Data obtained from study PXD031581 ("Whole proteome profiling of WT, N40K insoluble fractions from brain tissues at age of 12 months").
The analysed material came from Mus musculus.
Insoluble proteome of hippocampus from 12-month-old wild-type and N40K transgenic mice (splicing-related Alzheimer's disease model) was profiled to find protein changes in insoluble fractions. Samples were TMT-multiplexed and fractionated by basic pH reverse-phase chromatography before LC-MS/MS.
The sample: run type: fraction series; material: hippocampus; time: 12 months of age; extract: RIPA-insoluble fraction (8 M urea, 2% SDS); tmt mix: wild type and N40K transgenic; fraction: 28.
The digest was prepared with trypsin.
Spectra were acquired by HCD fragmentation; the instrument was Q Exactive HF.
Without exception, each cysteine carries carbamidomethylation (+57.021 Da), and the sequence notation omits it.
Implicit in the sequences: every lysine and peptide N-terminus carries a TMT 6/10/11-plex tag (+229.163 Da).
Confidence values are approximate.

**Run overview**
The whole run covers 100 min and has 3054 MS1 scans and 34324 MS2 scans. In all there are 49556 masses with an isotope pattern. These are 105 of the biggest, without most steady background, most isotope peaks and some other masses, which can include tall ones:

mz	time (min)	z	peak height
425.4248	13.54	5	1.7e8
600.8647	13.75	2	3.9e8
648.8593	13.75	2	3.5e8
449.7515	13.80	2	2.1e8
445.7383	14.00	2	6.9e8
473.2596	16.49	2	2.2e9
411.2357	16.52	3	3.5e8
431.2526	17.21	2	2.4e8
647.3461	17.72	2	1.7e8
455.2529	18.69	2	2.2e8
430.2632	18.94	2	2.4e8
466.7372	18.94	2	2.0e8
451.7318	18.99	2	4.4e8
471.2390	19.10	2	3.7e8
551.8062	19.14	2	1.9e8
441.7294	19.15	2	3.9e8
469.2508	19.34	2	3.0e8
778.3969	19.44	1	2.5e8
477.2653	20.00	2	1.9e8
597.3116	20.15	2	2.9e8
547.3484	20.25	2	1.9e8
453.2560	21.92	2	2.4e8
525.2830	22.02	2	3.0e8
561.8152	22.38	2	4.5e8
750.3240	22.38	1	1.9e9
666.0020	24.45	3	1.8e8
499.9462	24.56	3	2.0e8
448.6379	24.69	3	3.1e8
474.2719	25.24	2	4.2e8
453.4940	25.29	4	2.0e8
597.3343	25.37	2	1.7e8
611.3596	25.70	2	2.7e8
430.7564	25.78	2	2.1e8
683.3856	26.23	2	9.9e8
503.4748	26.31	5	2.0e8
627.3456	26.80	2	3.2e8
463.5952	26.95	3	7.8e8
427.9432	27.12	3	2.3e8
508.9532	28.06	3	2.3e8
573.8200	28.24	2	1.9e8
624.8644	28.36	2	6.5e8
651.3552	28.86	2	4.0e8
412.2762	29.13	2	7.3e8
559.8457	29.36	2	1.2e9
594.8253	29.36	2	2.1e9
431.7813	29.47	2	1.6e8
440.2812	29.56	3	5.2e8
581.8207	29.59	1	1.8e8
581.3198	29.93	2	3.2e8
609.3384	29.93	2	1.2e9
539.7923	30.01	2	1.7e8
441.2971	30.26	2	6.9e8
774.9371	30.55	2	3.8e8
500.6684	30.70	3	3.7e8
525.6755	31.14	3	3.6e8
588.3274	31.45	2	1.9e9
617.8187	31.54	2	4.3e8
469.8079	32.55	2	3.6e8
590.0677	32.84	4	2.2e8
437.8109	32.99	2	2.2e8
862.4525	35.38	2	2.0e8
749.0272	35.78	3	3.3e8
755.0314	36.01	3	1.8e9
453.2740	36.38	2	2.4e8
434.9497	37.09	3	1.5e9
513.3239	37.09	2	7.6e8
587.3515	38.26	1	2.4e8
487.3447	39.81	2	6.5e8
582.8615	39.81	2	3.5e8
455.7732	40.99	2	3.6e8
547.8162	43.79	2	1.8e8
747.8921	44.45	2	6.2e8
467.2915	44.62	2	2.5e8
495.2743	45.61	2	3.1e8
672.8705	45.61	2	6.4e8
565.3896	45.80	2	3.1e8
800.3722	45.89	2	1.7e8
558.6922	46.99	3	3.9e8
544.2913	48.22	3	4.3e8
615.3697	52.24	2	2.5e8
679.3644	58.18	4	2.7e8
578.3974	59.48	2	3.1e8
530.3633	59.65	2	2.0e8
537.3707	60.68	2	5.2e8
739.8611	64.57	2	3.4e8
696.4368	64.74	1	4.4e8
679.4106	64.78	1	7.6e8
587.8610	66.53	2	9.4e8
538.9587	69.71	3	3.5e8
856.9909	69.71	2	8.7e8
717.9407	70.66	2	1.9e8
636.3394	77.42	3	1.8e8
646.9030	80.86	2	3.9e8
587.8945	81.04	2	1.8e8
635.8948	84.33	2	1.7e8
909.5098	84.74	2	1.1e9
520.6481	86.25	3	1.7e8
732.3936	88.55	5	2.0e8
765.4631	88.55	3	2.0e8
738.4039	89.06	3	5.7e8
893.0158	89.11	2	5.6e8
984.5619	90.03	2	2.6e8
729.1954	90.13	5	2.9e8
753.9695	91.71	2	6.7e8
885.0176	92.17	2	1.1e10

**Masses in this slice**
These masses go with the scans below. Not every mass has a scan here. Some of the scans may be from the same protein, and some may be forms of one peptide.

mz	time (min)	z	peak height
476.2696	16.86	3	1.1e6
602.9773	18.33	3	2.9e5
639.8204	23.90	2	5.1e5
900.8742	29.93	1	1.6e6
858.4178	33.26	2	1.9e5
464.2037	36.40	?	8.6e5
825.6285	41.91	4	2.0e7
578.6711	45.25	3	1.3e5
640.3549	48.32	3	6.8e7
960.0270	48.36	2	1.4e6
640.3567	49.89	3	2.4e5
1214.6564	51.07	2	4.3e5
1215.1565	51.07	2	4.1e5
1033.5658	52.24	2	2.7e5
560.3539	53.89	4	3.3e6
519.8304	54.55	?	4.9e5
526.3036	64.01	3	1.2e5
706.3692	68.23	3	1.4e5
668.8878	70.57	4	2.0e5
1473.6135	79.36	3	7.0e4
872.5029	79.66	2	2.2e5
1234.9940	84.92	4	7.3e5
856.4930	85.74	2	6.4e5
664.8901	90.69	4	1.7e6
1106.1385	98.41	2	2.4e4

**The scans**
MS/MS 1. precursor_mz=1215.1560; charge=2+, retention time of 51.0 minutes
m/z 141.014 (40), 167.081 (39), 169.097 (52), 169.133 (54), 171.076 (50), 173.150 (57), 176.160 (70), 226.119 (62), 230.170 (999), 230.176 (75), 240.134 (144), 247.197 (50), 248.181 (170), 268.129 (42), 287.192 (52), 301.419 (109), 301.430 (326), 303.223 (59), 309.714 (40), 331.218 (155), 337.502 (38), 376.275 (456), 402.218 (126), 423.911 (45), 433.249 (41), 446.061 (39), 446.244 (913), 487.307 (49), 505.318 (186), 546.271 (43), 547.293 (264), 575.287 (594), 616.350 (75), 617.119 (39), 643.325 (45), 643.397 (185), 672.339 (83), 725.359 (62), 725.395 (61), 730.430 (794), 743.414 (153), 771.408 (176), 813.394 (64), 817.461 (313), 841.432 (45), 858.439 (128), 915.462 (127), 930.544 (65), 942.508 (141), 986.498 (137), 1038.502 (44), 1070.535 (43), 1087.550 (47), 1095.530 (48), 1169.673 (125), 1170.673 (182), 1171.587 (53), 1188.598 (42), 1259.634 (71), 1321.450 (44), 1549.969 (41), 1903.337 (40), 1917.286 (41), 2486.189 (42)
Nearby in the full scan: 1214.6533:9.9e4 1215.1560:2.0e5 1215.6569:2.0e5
Rank 1: TDEPVSGATTAPAALSPQEK picked at isotope +1
Chance of being right: 0.99
Not ruled out: -
From: Tensin-1 (Tns1, E9Q0S6)
Peak identities: 169.097 is int AP; 226.119 is int PQ; 230.170 is whole tag; 240.134 is int APA; 303.223 is a1; 331.218 is b1; 376.275 is y1; 446.244 is b2; 487.307 is y2-H2O; 505.318 is y2; 547.293 is a3; 575.287 is b3; 616.350 is y3-NH3; 672.339 is b4; 730.430 is y4; 743.414 is a5; 771.408 is b5; 817.461 is y5; 858.439 is b6; 915.462 is b7; 930.544 is y6; 986.498 is b8; 1087.550 is b9; 1169.673 is y9; 1170.673 is y9+i; 1188.598 is b10; 1259.634 is b11

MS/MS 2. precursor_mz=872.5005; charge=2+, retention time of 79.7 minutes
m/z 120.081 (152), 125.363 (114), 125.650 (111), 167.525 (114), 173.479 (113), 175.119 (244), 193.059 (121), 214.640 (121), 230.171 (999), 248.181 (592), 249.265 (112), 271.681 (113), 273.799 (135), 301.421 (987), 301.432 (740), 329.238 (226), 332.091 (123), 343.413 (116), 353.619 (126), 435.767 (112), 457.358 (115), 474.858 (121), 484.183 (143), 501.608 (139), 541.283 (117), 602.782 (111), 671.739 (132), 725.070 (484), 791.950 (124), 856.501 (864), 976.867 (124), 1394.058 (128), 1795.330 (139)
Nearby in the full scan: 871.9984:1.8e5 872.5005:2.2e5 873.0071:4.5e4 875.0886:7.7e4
Rank 1: unassigned

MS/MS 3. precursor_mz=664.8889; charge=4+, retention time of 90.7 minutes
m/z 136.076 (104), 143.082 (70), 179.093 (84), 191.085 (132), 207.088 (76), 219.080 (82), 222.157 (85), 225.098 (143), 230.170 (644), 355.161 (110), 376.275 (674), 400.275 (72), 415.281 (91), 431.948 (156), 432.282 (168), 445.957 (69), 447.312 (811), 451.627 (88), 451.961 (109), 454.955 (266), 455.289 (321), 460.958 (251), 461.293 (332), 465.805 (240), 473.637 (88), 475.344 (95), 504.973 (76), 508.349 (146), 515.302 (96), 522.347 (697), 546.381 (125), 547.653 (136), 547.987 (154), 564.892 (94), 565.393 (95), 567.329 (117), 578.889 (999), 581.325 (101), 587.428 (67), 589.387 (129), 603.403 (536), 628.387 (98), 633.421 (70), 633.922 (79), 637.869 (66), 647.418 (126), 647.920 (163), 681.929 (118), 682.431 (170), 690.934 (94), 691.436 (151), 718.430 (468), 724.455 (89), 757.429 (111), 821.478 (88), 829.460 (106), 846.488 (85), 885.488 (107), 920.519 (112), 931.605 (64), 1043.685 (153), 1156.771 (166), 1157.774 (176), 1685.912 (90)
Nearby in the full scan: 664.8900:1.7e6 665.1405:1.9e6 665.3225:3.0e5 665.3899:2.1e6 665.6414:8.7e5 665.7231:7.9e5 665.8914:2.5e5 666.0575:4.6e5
Rank 1: KLETLLHSMEVAQN[Deamidated]GVAK
Chance of being right: 0.99
Not ruled out: -
From: Syntaphilin (Snph, Q80U23)
Peak identities: 191.085 is int SM-CO; 207.088 is int HS-H2O; 219.080 is int SM; 225.098 is int HS; 230.170 is whole tag; 376.275 is y1; 415.281 is b3²⁺; 431.948 is b7³⁺; 432.282 is b7³⁺+i; 447.312 is y2; 460.958 is b8³⁺; 461.293 is b8³⁺+i; 465.805 is b4²⁺; 522.347 is b5²⁺; 546.381 is y3; 547.653 is b10³⁺; 547.987 is b10³⁺+i; 578.889 is b6²⁺; 587.428 is b1; 603.403 is y4; 647.418 is b7²⁺; 647.920 is b7²⁺+i; 681.929 is b8-H2O²⁺; 682.431 is b8-H2O²⁺+i; 690.934 is b8²⁺; 691.436 is b8²⁺+i; 718.430 is y5; 829.460 is y6-NH3; 846.488 is y6; 1043.685 is b5; 1156.771 is b6; 1157.774 is b6+i

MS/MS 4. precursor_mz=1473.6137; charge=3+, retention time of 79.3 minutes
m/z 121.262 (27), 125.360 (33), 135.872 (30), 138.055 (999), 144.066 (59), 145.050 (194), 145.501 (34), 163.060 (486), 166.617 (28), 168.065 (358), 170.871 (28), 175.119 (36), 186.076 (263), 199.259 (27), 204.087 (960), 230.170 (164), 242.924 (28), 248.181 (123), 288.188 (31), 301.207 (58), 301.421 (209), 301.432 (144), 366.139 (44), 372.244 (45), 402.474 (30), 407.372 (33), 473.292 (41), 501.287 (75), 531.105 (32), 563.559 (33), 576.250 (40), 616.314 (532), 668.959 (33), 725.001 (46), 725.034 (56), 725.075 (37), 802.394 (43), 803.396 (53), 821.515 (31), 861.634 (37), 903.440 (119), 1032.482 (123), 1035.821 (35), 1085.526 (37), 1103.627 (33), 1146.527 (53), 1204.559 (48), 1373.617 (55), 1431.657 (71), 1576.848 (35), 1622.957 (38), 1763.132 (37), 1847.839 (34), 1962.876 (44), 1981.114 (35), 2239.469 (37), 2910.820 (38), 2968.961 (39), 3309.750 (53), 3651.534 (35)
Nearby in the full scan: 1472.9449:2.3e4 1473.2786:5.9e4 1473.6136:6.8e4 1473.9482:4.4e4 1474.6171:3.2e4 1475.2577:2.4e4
Rank 1: no peptide assigned

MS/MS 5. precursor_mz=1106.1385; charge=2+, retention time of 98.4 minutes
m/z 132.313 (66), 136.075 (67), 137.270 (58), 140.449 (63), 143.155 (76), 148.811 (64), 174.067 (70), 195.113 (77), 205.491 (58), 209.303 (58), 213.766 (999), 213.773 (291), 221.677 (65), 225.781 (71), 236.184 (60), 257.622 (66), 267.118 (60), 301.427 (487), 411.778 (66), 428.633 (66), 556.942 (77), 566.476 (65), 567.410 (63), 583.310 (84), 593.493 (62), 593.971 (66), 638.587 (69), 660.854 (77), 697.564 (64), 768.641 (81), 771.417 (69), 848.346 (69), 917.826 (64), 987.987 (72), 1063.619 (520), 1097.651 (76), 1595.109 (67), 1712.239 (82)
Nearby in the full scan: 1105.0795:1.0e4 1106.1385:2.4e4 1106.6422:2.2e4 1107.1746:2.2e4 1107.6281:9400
Rank 1: none found

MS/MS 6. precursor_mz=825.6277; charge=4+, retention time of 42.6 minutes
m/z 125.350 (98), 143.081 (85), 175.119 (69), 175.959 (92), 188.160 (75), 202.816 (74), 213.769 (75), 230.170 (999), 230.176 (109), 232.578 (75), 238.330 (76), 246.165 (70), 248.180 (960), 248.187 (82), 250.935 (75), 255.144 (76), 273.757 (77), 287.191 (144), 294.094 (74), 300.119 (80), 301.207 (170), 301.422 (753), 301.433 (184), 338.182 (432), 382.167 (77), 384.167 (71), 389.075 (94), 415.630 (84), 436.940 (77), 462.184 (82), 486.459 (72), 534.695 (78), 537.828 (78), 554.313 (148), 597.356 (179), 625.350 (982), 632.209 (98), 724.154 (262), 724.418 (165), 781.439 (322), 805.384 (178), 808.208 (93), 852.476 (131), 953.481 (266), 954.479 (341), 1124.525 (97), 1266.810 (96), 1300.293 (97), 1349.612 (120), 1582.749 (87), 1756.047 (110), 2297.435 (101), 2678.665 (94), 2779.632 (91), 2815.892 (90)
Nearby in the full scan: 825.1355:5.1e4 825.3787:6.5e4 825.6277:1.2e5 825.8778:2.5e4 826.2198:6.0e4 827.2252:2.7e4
Rank 1: unassigned

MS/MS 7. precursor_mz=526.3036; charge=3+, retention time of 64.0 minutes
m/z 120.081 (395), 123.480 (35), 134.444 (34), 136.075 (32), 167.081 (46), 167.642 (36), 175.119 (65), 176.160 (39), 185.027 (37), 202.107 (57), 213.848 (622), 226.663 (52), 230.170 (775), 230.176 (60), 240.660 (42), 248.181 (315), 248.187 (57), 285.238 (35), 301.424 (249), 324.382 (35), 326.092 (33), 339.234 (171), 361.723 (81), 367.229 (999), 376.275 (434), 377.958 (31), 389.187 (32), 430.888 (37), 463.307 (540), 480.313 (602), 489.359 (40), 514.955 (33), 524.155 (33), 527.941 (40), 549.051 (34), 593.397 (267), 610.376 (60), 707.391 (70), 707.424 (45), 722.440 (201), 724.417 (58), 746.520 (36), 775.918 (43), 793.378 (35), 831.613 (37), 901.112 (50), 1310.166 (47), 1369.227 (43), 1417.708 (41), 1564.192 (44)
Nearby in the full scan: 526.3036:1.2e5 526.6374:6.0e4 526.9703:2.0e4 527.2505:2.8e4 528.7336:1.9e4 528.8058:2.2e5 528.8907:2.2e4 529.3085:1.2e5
Rank 1: HILEMNFSK
Chance of being right: 0.99
Not ruled out: -
From: Protein Wiz (Wiz, O88286)
Peak identities: 120.081 is F immonium; 230.170 is whole tag; 240.660 is b2²⁺; 339.234 is a1; 361.723 is b4²⁺; 367.229 is b1; 376.275 is y1; 463.307 is y2; 480.313 is b2; 593.397 is b3; 610.376 is y3; 707.391 is y4-NH3; 722.440 is b4; 724.417 is y4

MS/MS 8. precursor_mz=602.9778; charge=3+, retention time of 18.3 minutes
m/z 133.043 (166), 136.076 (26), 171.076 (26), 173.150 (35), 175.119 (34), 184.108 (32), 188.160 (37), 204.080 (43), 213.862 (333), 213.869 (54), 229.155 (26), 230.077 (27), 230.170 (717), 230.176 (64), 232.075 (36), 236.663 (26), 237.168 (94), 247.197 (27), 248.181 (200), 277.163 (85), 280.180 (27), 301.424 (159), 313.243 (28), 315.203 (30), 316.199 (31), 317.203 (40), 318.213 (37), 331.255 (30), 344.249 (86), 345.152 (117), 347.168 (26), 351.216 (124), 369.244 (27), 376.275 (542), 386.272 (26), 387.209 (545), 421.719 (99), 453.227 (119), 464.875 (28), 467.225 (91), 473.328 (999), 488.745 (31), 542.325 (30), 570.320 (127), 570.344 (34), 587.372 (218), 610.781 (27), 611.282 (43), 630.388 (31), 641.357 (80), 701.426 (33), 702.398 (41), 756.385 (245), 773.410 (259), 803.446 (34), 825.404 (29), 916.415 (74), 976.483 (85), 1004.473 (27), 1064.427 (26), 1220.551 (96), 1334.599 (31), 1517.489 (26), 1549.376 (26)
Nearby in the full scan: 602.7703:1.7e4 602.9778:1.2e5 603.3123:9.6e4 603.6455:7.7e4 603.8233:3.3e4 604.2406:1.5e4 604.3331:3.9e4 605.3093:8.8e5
Rank 1: RNSADCATDNPK
Chance of being right: 0.99
Not ruled out: -
From: Transcriptional regulator ATRX (Atrx, Q61687)
Peak identities: 133.043 is C(cam) immonium; 204.080 is int CA-CO; 230.077 is int DN; 230.170 is whole tag; 232.075 is int CA; 237.168 is y2²⁺; 376.275 is y1; 386.272 is b1; 387.209 is b5²⁺; 467.225 is b6²⁺; 473.328 is y2; 570.320 is b3-NH3; 570.344 is y3-NH3; 587.372 is y3; 610.781 is b9²⁺; 641.357 is b4-NH3; 702.398 is y4; 756.385 is b5-NH3; 773.410 is b5; 803.446 is y5; 916.415 is b6-NH3; 976.483 is a7; 1004.473 is b7; 1220.551 is b9; 1334.599 is b10

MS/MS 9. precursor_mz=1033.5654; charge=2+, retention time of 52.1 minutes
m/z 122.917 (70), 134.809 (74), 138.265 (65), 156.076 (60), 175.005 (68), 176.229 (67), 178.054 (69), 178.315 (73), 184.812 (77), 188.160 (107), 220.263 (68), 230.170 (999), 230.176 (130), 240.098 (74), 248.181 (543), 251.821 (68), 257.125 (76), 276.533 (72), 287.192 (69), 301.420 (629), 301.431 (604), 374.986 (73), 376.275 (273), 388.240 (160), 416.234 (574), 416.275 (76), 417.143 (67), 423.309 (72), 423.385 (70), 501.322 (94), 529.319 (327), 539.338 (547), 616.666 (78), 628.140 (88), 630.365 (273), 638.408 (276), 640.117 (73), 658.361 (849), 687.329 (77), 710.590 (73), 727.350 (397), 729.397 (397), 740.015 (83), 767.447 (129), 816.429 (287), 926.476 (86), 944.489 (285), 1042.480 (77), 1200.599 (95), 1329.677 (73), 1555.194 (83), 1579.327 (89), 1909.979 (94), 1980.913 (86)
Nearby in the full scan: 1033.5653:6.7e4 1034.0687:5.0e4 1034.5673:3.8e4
Rank 1: GELEASQQQVEVYK
Chance of being right: 0.99
Not ruled out: -
From: GRIP and coiled-coil domain-containing protein 2 (Gcc2, Q8CHG3)
Peak identities: 230.170 is whole tag; 257.125 is int QQ; 287.192 is b1; 376.275 is y1; 388.240 is a2; 416.234 is b2; 501.322 is a3; 529.319 is b3; 539.338 is y2; 630.365 is a4; 638.408 is y3; 658.361 is b4; 729.397 is b5; 767.447 is y4; 816.429 is b6; 926.476 is b7-H2O; 944.489 is b7; 1200.599 is b9

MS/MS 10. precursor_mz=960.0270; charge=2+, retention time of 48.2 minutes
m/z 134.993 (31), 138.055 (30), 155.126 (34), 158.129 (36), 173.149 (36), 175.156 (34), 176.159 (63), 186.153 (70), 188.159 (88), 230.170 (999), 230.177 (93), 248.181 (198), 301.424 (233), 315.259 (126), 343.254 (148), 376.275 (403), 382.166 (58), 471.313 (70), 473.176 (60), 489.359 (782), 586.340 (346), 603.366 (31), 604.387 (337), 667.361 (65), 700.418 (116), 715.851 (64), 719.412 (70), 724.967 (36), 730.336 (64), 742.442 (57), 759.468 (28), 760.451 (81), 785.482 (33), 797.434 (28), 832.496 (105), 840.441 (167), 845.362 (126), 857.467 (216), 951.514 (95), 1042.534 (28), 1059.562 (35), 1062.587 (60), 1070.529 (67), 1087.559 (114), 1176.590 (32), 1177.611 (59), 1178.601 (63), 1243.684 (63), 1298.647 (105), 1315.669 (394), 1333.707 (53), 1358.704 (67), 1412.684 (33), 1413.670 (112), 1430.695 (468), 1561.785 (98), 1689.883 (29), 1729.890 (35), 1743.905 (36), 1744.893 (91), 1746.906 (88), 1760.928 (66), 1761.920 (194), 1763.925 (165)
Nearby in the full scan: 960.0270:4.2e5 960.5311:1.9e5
Rank 1: LQDRDTEIDDLK
Chance of being right: 0.99
Not ruled out: -
From: Syntaphilin (Snph, Q80U23)
Peak identities: 230.170 is whole tag; 315.259 is a1; 343.254 is b1; 376.275 is y1; 471.313 is b2; 489.359 is y2; 586.340 is b3; 604.387 is y3; 667.361 is y9²⁺; 715.851 is b10²⁺; 719.412 is y4; 742.442 is b4; 832.496 is y5; 840.441 is b5-NH3; 857.467 is b5; 951.514 is precursor-NH3²⁺; 1059.562 is a7; 1062.587 is y7; 1070.529 is b7-NH3; 1087.559 is b7; 1177.611 is y8; 1298.647 is b9-NH3; 1315.669 is b9; 1333.707 is y9; 1412.684 is b10-H2O; 1413.670 is b10-NH3; 1430.695 is b10

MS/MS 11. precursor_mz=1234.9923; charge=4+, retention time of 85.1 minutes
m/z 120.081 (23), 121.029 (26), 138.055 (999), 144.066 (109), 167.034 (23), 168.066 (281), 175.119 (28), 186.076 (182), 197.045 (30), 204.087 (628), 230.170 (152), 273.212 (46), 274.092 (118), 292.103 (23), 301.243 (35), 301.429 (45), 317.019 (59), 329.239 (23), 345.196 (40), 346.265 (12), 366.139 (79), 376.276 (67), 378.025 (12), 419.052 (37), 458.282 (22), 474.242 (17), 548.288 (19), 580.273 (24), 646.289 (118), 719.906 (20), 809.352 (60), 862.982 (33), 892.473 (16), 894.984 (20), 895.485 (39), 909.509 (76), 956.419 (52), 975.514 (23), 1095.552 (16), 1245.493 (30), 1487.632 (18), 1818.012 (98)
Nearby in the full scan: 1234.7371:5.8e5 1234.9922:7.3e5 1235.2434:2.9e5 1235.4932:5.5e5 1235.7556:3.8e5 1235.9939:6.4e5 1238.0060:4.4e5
Rank 1: none found

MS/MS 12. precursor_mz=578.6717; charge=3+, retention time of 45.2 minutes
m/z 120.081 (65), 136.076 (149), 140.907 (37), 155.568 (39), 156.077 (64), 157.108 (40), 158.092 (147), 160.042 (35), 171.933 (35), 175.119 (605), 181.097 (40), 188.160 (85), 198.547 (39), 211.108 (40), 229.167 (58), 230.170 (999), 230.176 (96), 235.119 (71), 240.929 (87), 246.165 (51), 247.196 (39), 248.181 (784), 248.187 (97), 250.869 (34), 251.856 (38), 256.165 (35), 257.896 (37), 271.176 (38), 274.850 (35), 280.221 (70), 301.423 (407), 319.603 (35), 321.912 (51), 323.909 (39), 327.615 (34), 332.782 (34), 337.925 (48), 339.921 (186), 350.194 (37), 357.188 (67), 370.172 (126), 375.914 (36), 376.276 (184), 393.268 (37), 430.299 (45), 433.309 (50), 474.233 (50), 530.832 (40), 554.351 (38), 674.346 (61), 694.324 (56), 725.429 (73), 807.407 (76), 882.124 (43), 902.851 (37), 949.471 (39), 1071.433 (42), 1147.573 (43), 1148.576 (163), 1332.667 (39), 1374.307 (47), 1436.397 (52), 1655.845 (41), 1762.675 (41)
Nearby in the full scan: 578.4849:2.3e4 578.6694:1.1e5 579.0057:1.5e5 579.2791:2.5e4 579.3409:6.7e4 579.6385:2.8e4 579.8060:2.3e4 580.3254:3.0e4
Rank 1: KPTFQLSSPDR
Chance of being right: 0.98
Not ruled out: -
From: Deoxynucleotidyltransferase terminal-interacting protein 2 (Dnttip2, Q8R2M2)
Peak identities: 120.081 is F immonium; 157.108 is y1-H2O; 158.092 is y1-NH3; 175.119 is y1; 230.170 is whole tag; 370.172 is y3-NH3; 393.268 is b3²⁺; 474.233 is y4; 530.832 is b5²⁺; 674.346 is y6; 949.471 is y8; 1147.573 is y10

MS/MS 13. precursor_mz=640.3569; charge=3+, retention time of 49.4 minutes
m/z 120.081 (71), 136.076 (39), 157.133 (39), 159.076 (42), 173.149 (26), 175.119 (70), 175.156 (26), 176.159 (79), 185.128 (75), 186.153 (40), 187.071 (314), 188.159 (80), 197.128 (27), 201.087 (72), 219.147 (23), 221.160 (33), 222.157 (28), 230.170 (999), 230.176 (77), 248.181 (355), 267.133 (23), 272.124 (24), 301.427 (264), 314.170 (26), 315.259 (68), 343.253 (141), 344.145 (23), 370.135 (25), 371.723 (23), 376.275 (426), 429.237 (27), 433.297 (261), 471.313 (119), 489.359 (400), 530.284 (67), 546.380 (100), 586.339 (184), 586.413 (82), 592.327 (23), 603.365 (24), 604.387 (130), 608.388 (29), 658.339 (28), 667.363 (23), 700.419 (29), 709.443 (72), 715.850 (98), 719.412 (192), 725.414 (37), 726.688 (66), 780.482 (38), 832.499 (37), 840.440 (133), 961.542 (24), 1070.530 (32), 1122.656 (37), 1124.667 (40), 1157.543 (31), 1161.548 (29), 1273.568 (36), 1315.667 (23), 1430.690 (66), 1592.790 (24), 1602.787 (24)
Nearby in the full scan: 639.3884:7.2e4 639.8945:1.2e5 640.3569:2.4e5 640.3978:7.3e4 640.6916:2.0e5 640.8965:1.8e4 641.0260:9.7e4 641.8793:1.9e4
Same neutral mass as scan 10, at another charge. The peaks in common include that scan's b10, b10²⁺, y1, y2, y3, y4, y5 and y9²⁺.
Rank 1: LQDRDTEIDDLK
Chance of being right: 0.99
Not ruled out: -
From: Syntaphilin (Snph, Q80U23)
Peak identities: 230.170 is whole tag; 315.259 is a1; 343.253 is b1; 344.145 is int IDD; 371.723 is b4²⁺; 376.275 is y1; 429.237 is b5²⁺; 471.313 is b2; 489.359 is y2; 586.339 is b3; 604.387 is y3; 658.339 is b9²⁺; 667.363 is y9²⁺; 715.850 is b10²⁺; 719.412 is y4; 725.414 is b4-NH3; 832.499 is y5; 840.440 is b5-NH3; 961.542 is y6; 1070.530 is b7-NH3; 1315.667 is b9; 1430.690 is b10

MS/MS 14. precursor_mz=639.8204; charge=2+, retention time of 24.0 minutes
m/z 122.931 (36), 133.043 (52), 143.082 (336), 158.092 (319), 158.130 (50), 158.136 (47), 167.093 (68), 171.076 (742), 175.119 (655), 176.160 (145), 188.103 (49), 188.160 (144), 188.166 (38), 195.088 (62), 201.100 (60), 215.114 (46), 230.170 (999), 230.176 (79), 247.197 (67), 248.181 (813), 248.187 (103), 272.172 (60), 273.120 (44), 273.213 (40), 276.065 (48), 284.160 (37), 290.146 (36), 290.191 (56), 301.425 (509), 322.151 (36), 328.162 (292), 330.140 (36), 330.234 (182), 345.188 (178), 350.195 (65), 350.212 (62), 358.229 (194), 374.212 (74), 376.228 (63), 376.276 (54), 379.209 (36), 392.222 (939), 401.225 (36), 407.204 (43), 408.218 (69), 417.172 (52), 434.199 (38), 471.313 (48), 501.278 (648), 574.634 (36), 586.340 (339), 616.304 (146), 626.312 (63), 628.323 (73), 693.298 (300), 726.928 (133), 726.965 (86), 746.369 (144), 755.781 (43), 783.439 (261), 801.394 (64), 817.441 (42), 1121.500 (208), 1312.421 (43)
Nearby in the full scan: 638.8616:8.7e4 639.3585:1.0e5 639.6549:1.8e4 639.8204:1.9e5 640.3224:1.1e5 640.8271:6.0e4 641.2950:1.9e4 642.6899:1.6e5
Rank 1: QLDCVSGDR
Chance of being right: 0.99
Not ruled out: -
Peak identities: 133.043 is C(cam) immonium; 158.092 is y1-NH3; 175.119 is y1; 230.170 is whole tag; 273.120 is y2-NH3; 290.146 is y2; 330.140 is y3-NH3; 330.234 is a1; 358.229 is b1; 417.172 is y4-NH3; 434.199 is y4; 471.313 is b2; 586.340 is b3; 693.298 is y6; 746.369 is b4

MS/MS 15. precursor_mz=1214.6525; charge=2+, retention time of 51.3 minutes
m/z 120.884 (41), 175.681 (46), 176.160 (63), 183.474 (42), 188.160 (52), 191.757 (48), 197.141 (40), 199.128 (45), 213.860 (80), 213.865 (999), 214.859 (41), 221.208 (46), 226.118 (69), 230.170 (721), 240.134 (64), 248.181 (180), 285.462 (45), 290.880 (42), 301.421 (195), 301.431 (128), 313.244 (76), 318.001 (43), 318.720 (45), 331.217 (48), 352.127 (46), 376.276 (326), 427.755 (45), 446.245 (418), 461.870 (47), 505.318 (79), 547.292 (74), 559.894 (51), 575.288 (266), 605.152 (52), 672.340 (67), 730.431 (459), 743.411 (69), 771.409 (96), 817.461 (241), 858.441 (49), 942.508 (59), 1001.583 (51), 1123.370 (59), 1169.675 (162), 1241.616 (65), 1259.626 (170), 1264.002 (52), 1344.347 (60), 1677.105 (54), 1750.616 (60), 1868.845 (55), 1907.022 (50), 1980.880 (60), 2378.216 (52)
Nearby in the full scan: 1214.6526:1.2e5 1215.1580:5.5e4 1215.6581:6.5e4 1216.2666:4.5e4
Rank 1: TDEPVSGATTAPAALSPQEK
Chance of being right: 0.99
Not ruled out: -
From: Tensin-1 (Tns1, E9Q0S6)
Peak identities: 230.170 is whole tag; 240.134 is int APA; 331.217 is b1; 376.276 is y1; 446.245 is b2; 505.318 is y2; 547.292 is a3; 575.288 is b3; 672.340 is b4; 730.431 is y4; 743.411 is a5; 771.409 is b5; 817.461 is y5; 858.441 is b6; 1001.583 is y7; 1169.675 is y9; 1241.616 is b11-H2O; 1259.626 is b11

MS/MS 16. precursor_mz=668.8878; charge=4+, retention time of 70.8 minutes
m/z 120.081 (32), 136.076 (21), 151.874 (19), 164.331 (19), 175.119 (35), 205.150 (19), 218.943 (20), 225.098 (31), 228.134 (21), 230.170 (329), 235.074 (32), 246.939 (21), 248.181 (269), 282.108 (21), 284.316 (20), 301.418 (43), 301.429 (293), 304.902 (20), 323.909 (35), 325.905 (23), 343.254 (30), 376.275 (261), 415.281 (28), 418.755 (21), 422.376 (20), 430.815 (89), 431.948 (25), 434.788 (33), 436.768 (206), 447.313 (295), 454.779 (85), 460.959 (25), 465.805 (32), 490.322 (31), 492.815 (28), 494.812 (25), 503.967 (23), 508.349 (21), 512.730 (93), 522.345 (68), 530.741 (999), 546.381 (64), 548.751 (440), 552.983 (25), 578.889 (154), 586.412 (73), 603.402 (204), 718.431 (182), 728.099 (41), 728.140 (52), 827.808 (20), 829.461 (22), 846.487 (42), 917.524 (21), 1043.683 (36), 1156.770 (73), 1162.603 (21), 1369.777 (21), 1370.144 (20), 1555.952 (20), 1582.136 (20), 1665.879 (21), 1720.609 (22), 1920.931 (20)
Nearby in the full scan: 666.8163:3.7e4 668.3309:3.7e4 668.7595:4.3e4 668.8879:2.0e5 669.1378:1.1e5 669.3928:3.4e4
Compared with scan 3, the neutral mass is about 16.00 Da heavier. Shared peaks include scan 3's b7³⁺, b8³⁺, y1, y2, y3, y4, y5 and y6. Shifted by that mass, divided by the ion's charge: that scan's b10³⁺ to 552.983.
Rank 1: KLETLLHSM[Oxidation]EVAQN[Deamidated]GVAK
Chance of being right: 0.95
Not ruled out: KLETLLH[Oxidation]SMEVAQN[Deamidated]GVAK, probability 0.05
Same sequence; the site is what is uncertain.
From: Syntaphilin (Snph, Q80U23)
Peak identities, assuming the first: 228.134 is int GVA; 230.170 is whole tag; 376.275 is y1; 415.281 is b3²⁺; 431.948 is b7³⁺; 447.313 is y2; 460.959 is b8³⁺; 465.805 is b4²⁺; 522.345 is b5²⁺; 546.381 is y3; 552.983 is b10³⁺; 578.889 is b6²⁺; 603.402 is y4; 718.431 is y5; 829.461 is y6-NH3; 846.487 is y6; 917.524 is y7; 1043.683 is b5; 1156.770 is b6

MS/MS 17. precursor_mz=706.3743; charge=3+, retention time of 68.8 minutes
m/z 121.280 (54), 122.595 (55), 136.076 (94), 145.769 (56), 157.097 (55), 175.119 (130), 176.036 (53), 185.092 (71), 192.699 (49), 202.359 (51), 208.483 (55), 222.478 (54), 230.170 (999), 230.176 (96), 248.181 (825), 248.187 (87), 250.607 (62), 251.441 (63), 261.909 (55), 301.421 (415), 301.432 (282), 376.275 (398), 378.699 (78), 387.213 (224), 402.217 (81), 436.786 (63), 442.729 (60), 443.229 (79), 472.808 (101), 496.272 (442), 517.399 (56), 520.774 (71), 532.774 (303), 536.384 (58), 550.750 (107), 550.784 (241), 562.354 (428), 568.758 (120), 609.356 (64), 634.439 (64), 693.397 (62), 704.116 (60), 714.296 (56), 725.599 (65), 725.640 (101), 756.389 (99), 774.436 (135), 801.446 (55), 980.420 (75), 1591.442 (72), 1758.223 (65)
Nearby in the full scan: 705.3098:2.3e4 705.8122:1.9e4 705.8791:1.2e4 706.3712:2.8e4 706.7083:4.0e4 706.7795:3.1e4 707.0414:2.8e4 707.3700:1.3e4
Rank 1: EHIM[Oxidation]QMLQSPDWK
Chance of being right: 0.90
Not ruled out: -
From: Ran-binding protein 6 (Ranbp6, Q8BIV3)
Peak identities: 230.170 is whole tag; 376.275 is y1; 378.699 is b4²⁺; 442.729 is b5²⁺; 496.272 is b2; 562.354 is y2; 609.356 is b3; 756.389 is b4; 774.436 is y4

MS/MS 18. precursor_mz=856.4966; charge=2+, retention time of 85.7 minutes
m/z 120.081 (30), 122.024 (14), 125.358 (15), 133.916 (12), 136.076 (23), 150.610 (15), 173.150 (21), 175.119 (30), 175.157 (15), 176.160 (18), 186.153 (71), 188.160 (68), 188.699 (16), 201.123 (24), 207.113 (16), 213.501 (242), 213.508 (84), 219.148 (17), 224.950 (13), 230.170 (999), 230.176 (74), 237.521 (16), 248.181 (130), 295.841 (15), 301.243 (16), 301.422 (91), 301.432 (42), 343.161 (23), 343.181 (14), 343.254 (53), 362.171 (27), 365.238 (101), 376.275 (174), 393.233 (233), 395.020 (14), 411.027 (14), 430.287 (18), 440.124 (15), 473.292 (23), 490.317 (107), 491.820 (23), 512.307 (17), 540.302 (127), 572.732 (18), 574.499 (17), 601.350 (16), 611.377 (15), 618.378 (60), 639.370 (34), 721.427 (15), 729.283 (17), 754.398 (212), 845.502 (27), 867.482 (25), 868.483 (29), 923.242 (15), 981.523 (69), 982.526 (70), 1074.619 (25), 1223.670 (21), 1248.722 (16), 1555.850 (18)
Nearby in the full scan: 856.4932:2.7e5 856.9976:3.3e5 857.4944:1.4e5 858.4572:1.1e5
Rank 1: YFVDINIQNK
Chance of being right: 0.99
Not ruled out: -
From: Syntaphilin (Snph, Q80U23) (or a close relative)
Peak identities: 120.081 is F immonium; 136.076 is Y immonium; 230.170 is whole tag; 343.161 is int DIN; 362.171 is int FVD; 365.238 is a1; 376.275 is y1; 393.233 is b1; 473.292 is y2-NH3; 490.317 is y2; 512.307 is a2; 540.302 is b2; 601.350 is y3-NH3; 611.377 is a3; 618.378 is y3; 639.370 is b3; 754.398 is b4; 845.502 is y5; 867.482 is b5; 981.523 is b6; 982.526 is b6+i

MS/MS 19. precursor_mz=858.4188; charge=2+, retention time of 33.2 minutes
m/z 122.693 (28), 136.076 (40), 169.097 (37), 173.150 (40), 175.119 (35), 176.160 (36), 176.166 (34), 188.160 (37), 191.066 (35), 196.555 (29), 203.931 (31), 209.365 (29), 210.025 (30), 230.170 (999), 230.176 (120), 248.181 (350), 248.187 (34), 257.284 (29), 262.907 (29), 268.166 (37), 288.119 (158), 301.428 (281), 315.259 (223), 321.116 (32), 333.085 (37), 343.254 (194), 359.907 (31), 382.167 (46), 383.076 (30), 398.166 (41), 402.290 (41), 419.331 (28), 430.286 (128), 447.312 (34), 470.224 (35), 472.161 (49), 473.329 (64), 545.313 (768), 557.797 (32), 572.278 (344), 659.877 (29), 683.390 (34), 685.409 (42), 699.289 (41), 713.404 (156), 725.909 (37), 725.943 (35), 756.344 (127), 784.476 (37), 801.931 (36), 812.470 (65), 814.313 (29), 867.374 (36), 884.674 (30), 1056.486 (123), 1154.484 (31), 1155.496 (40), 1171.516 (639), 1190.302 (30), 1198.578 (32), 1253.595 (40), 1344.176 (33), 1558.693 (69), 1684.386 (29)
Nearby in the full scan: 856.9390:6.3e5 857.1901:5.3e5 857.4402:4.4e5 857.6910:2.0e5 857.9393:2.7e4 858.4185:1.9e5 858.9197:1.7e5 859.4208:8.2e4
Rank 1: LSDPAVCGDRQPGD
Chance of being right: 0.99
Not ruled out: -
From: Syntaphilin (Snph, Q80U23)
Peak identities: 169.097 is int PA; 191.066 is y2; 230.170 is whole tag; 268.166 is int PAV; 288.119 is y3; 315.259 is a1; 333.085 is int CGD; 343.254 is b1; 398.166 is y4-H2O; 402.290 is a2; 430.286 is b2; 545.313 is b3; 572.278 is y5; 685.409 is a5; 713.404 is b5; 784.476 is a6; 812.470 is b6; 1154.484 is y11-NH3; 1155.496 is y11-NH3+i; 1171.516 is y11

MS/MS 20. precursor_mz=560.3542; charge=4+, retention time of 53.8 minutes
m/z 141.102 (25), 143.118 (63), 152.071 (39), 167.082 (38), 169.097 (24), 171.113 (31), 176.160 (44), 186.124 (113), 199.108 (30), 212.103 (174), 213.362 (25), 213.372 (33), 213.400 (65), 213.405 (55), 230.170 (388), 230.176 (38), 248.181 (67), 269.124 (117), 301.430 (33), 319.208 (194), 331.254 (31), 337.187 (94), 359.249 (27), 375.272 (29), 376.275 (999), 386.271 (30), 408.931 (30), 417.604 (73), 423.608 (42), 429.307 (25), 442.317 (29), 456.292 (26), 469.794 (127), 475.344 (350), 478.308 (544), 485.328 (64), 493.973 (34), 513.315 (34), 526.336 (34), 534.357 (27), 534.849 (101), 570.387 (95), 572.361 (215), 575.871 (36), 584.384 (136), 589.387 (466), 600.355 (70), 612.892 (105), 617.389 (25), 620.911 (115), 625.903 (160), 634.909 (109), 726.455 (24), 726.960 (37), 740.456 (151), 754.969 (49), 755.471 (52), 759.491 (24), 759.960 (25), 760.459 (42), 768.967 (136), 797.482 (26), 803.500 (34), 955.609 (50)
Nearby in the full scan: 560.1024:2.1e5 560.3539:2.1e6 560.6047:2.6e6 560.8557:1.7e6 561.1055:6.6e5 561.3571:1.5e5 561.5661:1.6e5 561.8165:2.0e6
Rank 1: RKPDIVTPNGLNVK
Chance of being right: 0.99
Not ruled out: -
From: Glycogen [starch] synthase, muscle (Gys1, Q9Z1E4)
Peak identities: 143.118 is int GL-CO; 171.113 is int GL; 199.108 is int TP; 212.103 is int PN; 230.170 is whole tag; 269.124 is int PNG; 319.208 is b4³⁺; 359.249 is y1-NH3; 376.275 is y1; 386.271 is b1; 423.608 is b7³⁺; 469.794 is b4-NH3²⁺; 475.344 is y2; 478.308 is b4²⁺; 493.973 is b9³⁺; 526.336 is b5-NH3²⁺; 534.849 is b5²⁺; 572.361 is y3-NH3; 575.871 is b6-NH3²⁺; 584.384 is b6²⁺; 589.387 is y3; 625.903 is b7-H2O²⁺; 634.909 is b7²⁺; 740.456 is b9²⁺; 759.491 is y5; 759.960 is b10-H2O²⁺; 760.459 is b10-NH3²⁺; 768.967 is b10²⁺; 955.609 is b4

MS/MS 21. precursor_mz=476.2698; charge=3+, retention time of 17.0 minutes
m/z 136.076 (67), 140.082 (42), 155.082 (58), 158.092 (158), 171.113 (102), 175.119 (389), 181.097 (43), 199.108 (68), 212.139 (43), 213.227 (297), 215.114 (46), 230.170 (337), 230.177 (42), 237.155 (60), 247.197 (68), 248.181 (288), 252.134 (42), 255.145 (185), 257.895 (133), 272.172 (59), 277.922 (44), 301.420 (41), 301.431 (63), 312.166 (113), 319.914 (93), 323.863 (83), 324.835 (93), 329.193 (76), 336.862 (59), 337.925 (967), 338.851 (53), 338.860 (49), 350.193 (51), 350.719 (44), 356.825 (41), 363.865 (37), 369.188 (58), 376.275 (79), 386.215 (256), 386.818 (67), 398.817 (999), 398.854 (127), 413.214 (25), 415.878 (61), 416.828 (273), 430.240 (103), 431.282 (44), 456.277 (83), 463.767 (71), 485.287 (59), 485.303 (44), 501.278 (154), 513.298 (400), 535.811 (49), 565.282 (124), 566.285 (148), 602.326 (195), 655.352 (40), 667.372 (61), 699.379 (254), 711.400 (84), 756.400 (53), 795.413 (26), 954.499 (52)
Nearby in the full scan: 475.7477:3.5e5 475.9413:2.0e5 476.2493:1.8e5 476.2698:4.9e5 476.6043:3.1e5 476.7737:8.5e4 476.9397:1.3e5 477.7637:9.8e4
Rank 1: SRGPTPTATGPR
Chance of being right: 0.99
Not ruled out: -
From: MAP7 domain containing 1 (Map7d1, A8Y5P4)
Peak identities: 158.092 is y1-NH3; 175.119 is y1; 230.170 is whole tag; 237.155 is b2²⁺; 255.145 is y2-NH3; 272.172 is y2; 312.166 is y3-NH3; 329.193 is y3; 350.193 is y7²⁺; 413.214 is y4-NH3; 430.240 is y4; 456.277 is b2-NH3; 463.767 is b7²⁺; 501.278 is y5; 513.298 is b3-NH3; 602.326 is y6; 699.379 is y7; 711.400 is b5-NH3; 954.499 is y10

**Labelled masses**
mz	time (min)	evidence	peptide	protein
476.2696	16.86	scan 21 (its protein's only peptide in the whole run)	SRGPTPTATGPR	Map7d1 (rests on one peptide)
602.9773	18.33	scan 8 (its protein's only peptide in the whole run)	RNSADCATDNPK	Atrx (rests on one peptide)
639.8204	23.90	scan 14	QLDCVSGDR	-
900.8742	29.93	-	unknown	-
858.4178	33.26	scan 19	LSDPAVCGDRQPGD	Snph
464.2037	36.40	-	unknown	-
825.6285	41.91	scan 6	unknown	-
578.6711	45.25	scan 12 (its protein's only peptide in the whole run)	KPTFQLSSPDR	Dnttip2 (rests on one peptide)
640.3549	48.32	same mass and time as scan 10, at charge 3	LQDRDTEIDDLK	Snph
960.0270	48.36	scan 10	LQDRDTEIDDLK	Snph
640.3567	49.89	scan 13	LQDRDTEIDDLK	Snph
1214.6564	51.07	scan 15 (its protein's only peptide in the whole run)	TDEPVSGATTAPAALSPQEK	Tns1 (rests on one peptide)
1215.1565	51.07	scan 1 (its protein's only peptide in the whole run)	TDEPVSGATTAPAALSPQEK picked at isotope +1	Tns1 (rests on one peptide)
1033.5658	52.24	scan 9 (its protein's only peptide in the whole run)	GELEASQQQVEVYK	Gcc2 (rests on one peptide)
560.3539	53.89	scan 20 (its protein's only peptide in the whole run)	RKPDIVTPNGLNVK	Gys1 (rests on one peptide)
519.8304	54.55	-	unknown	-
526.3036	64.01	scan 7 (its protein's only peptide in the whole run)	HILEMNFSK	Wiz (rests on one peptide)
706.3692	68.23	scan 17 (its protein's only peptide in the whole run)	EHIM[Oxidation]QMLQSPDWK	Ranbp6 (rests on one peptide)
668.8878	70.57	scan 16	KLETLLHSM[Oxidation]EVAQN[Deamidated]GVAK (site uncertain)	Snph
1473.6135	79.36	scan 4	unknown	-
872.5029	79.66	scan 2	unknown	-
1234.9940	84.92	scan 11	unknown	-
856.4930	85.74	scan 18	YFVDINIQNK	Snph (or a close relative)
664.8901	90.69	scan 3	KLETLLHSMEVAQN[Deamidated]GVAK	Snph
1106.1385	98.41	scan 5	unknown	-

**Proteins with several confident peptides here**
- Scans 3, 10, 13, 16, 18 and 19: 4 peptides of Syntaphilin (Snph, Q80U23). These scans cover residues 100-111, 166-193 and 218-231 of its 495 residues. 1 of the peptides could also come from a close relative.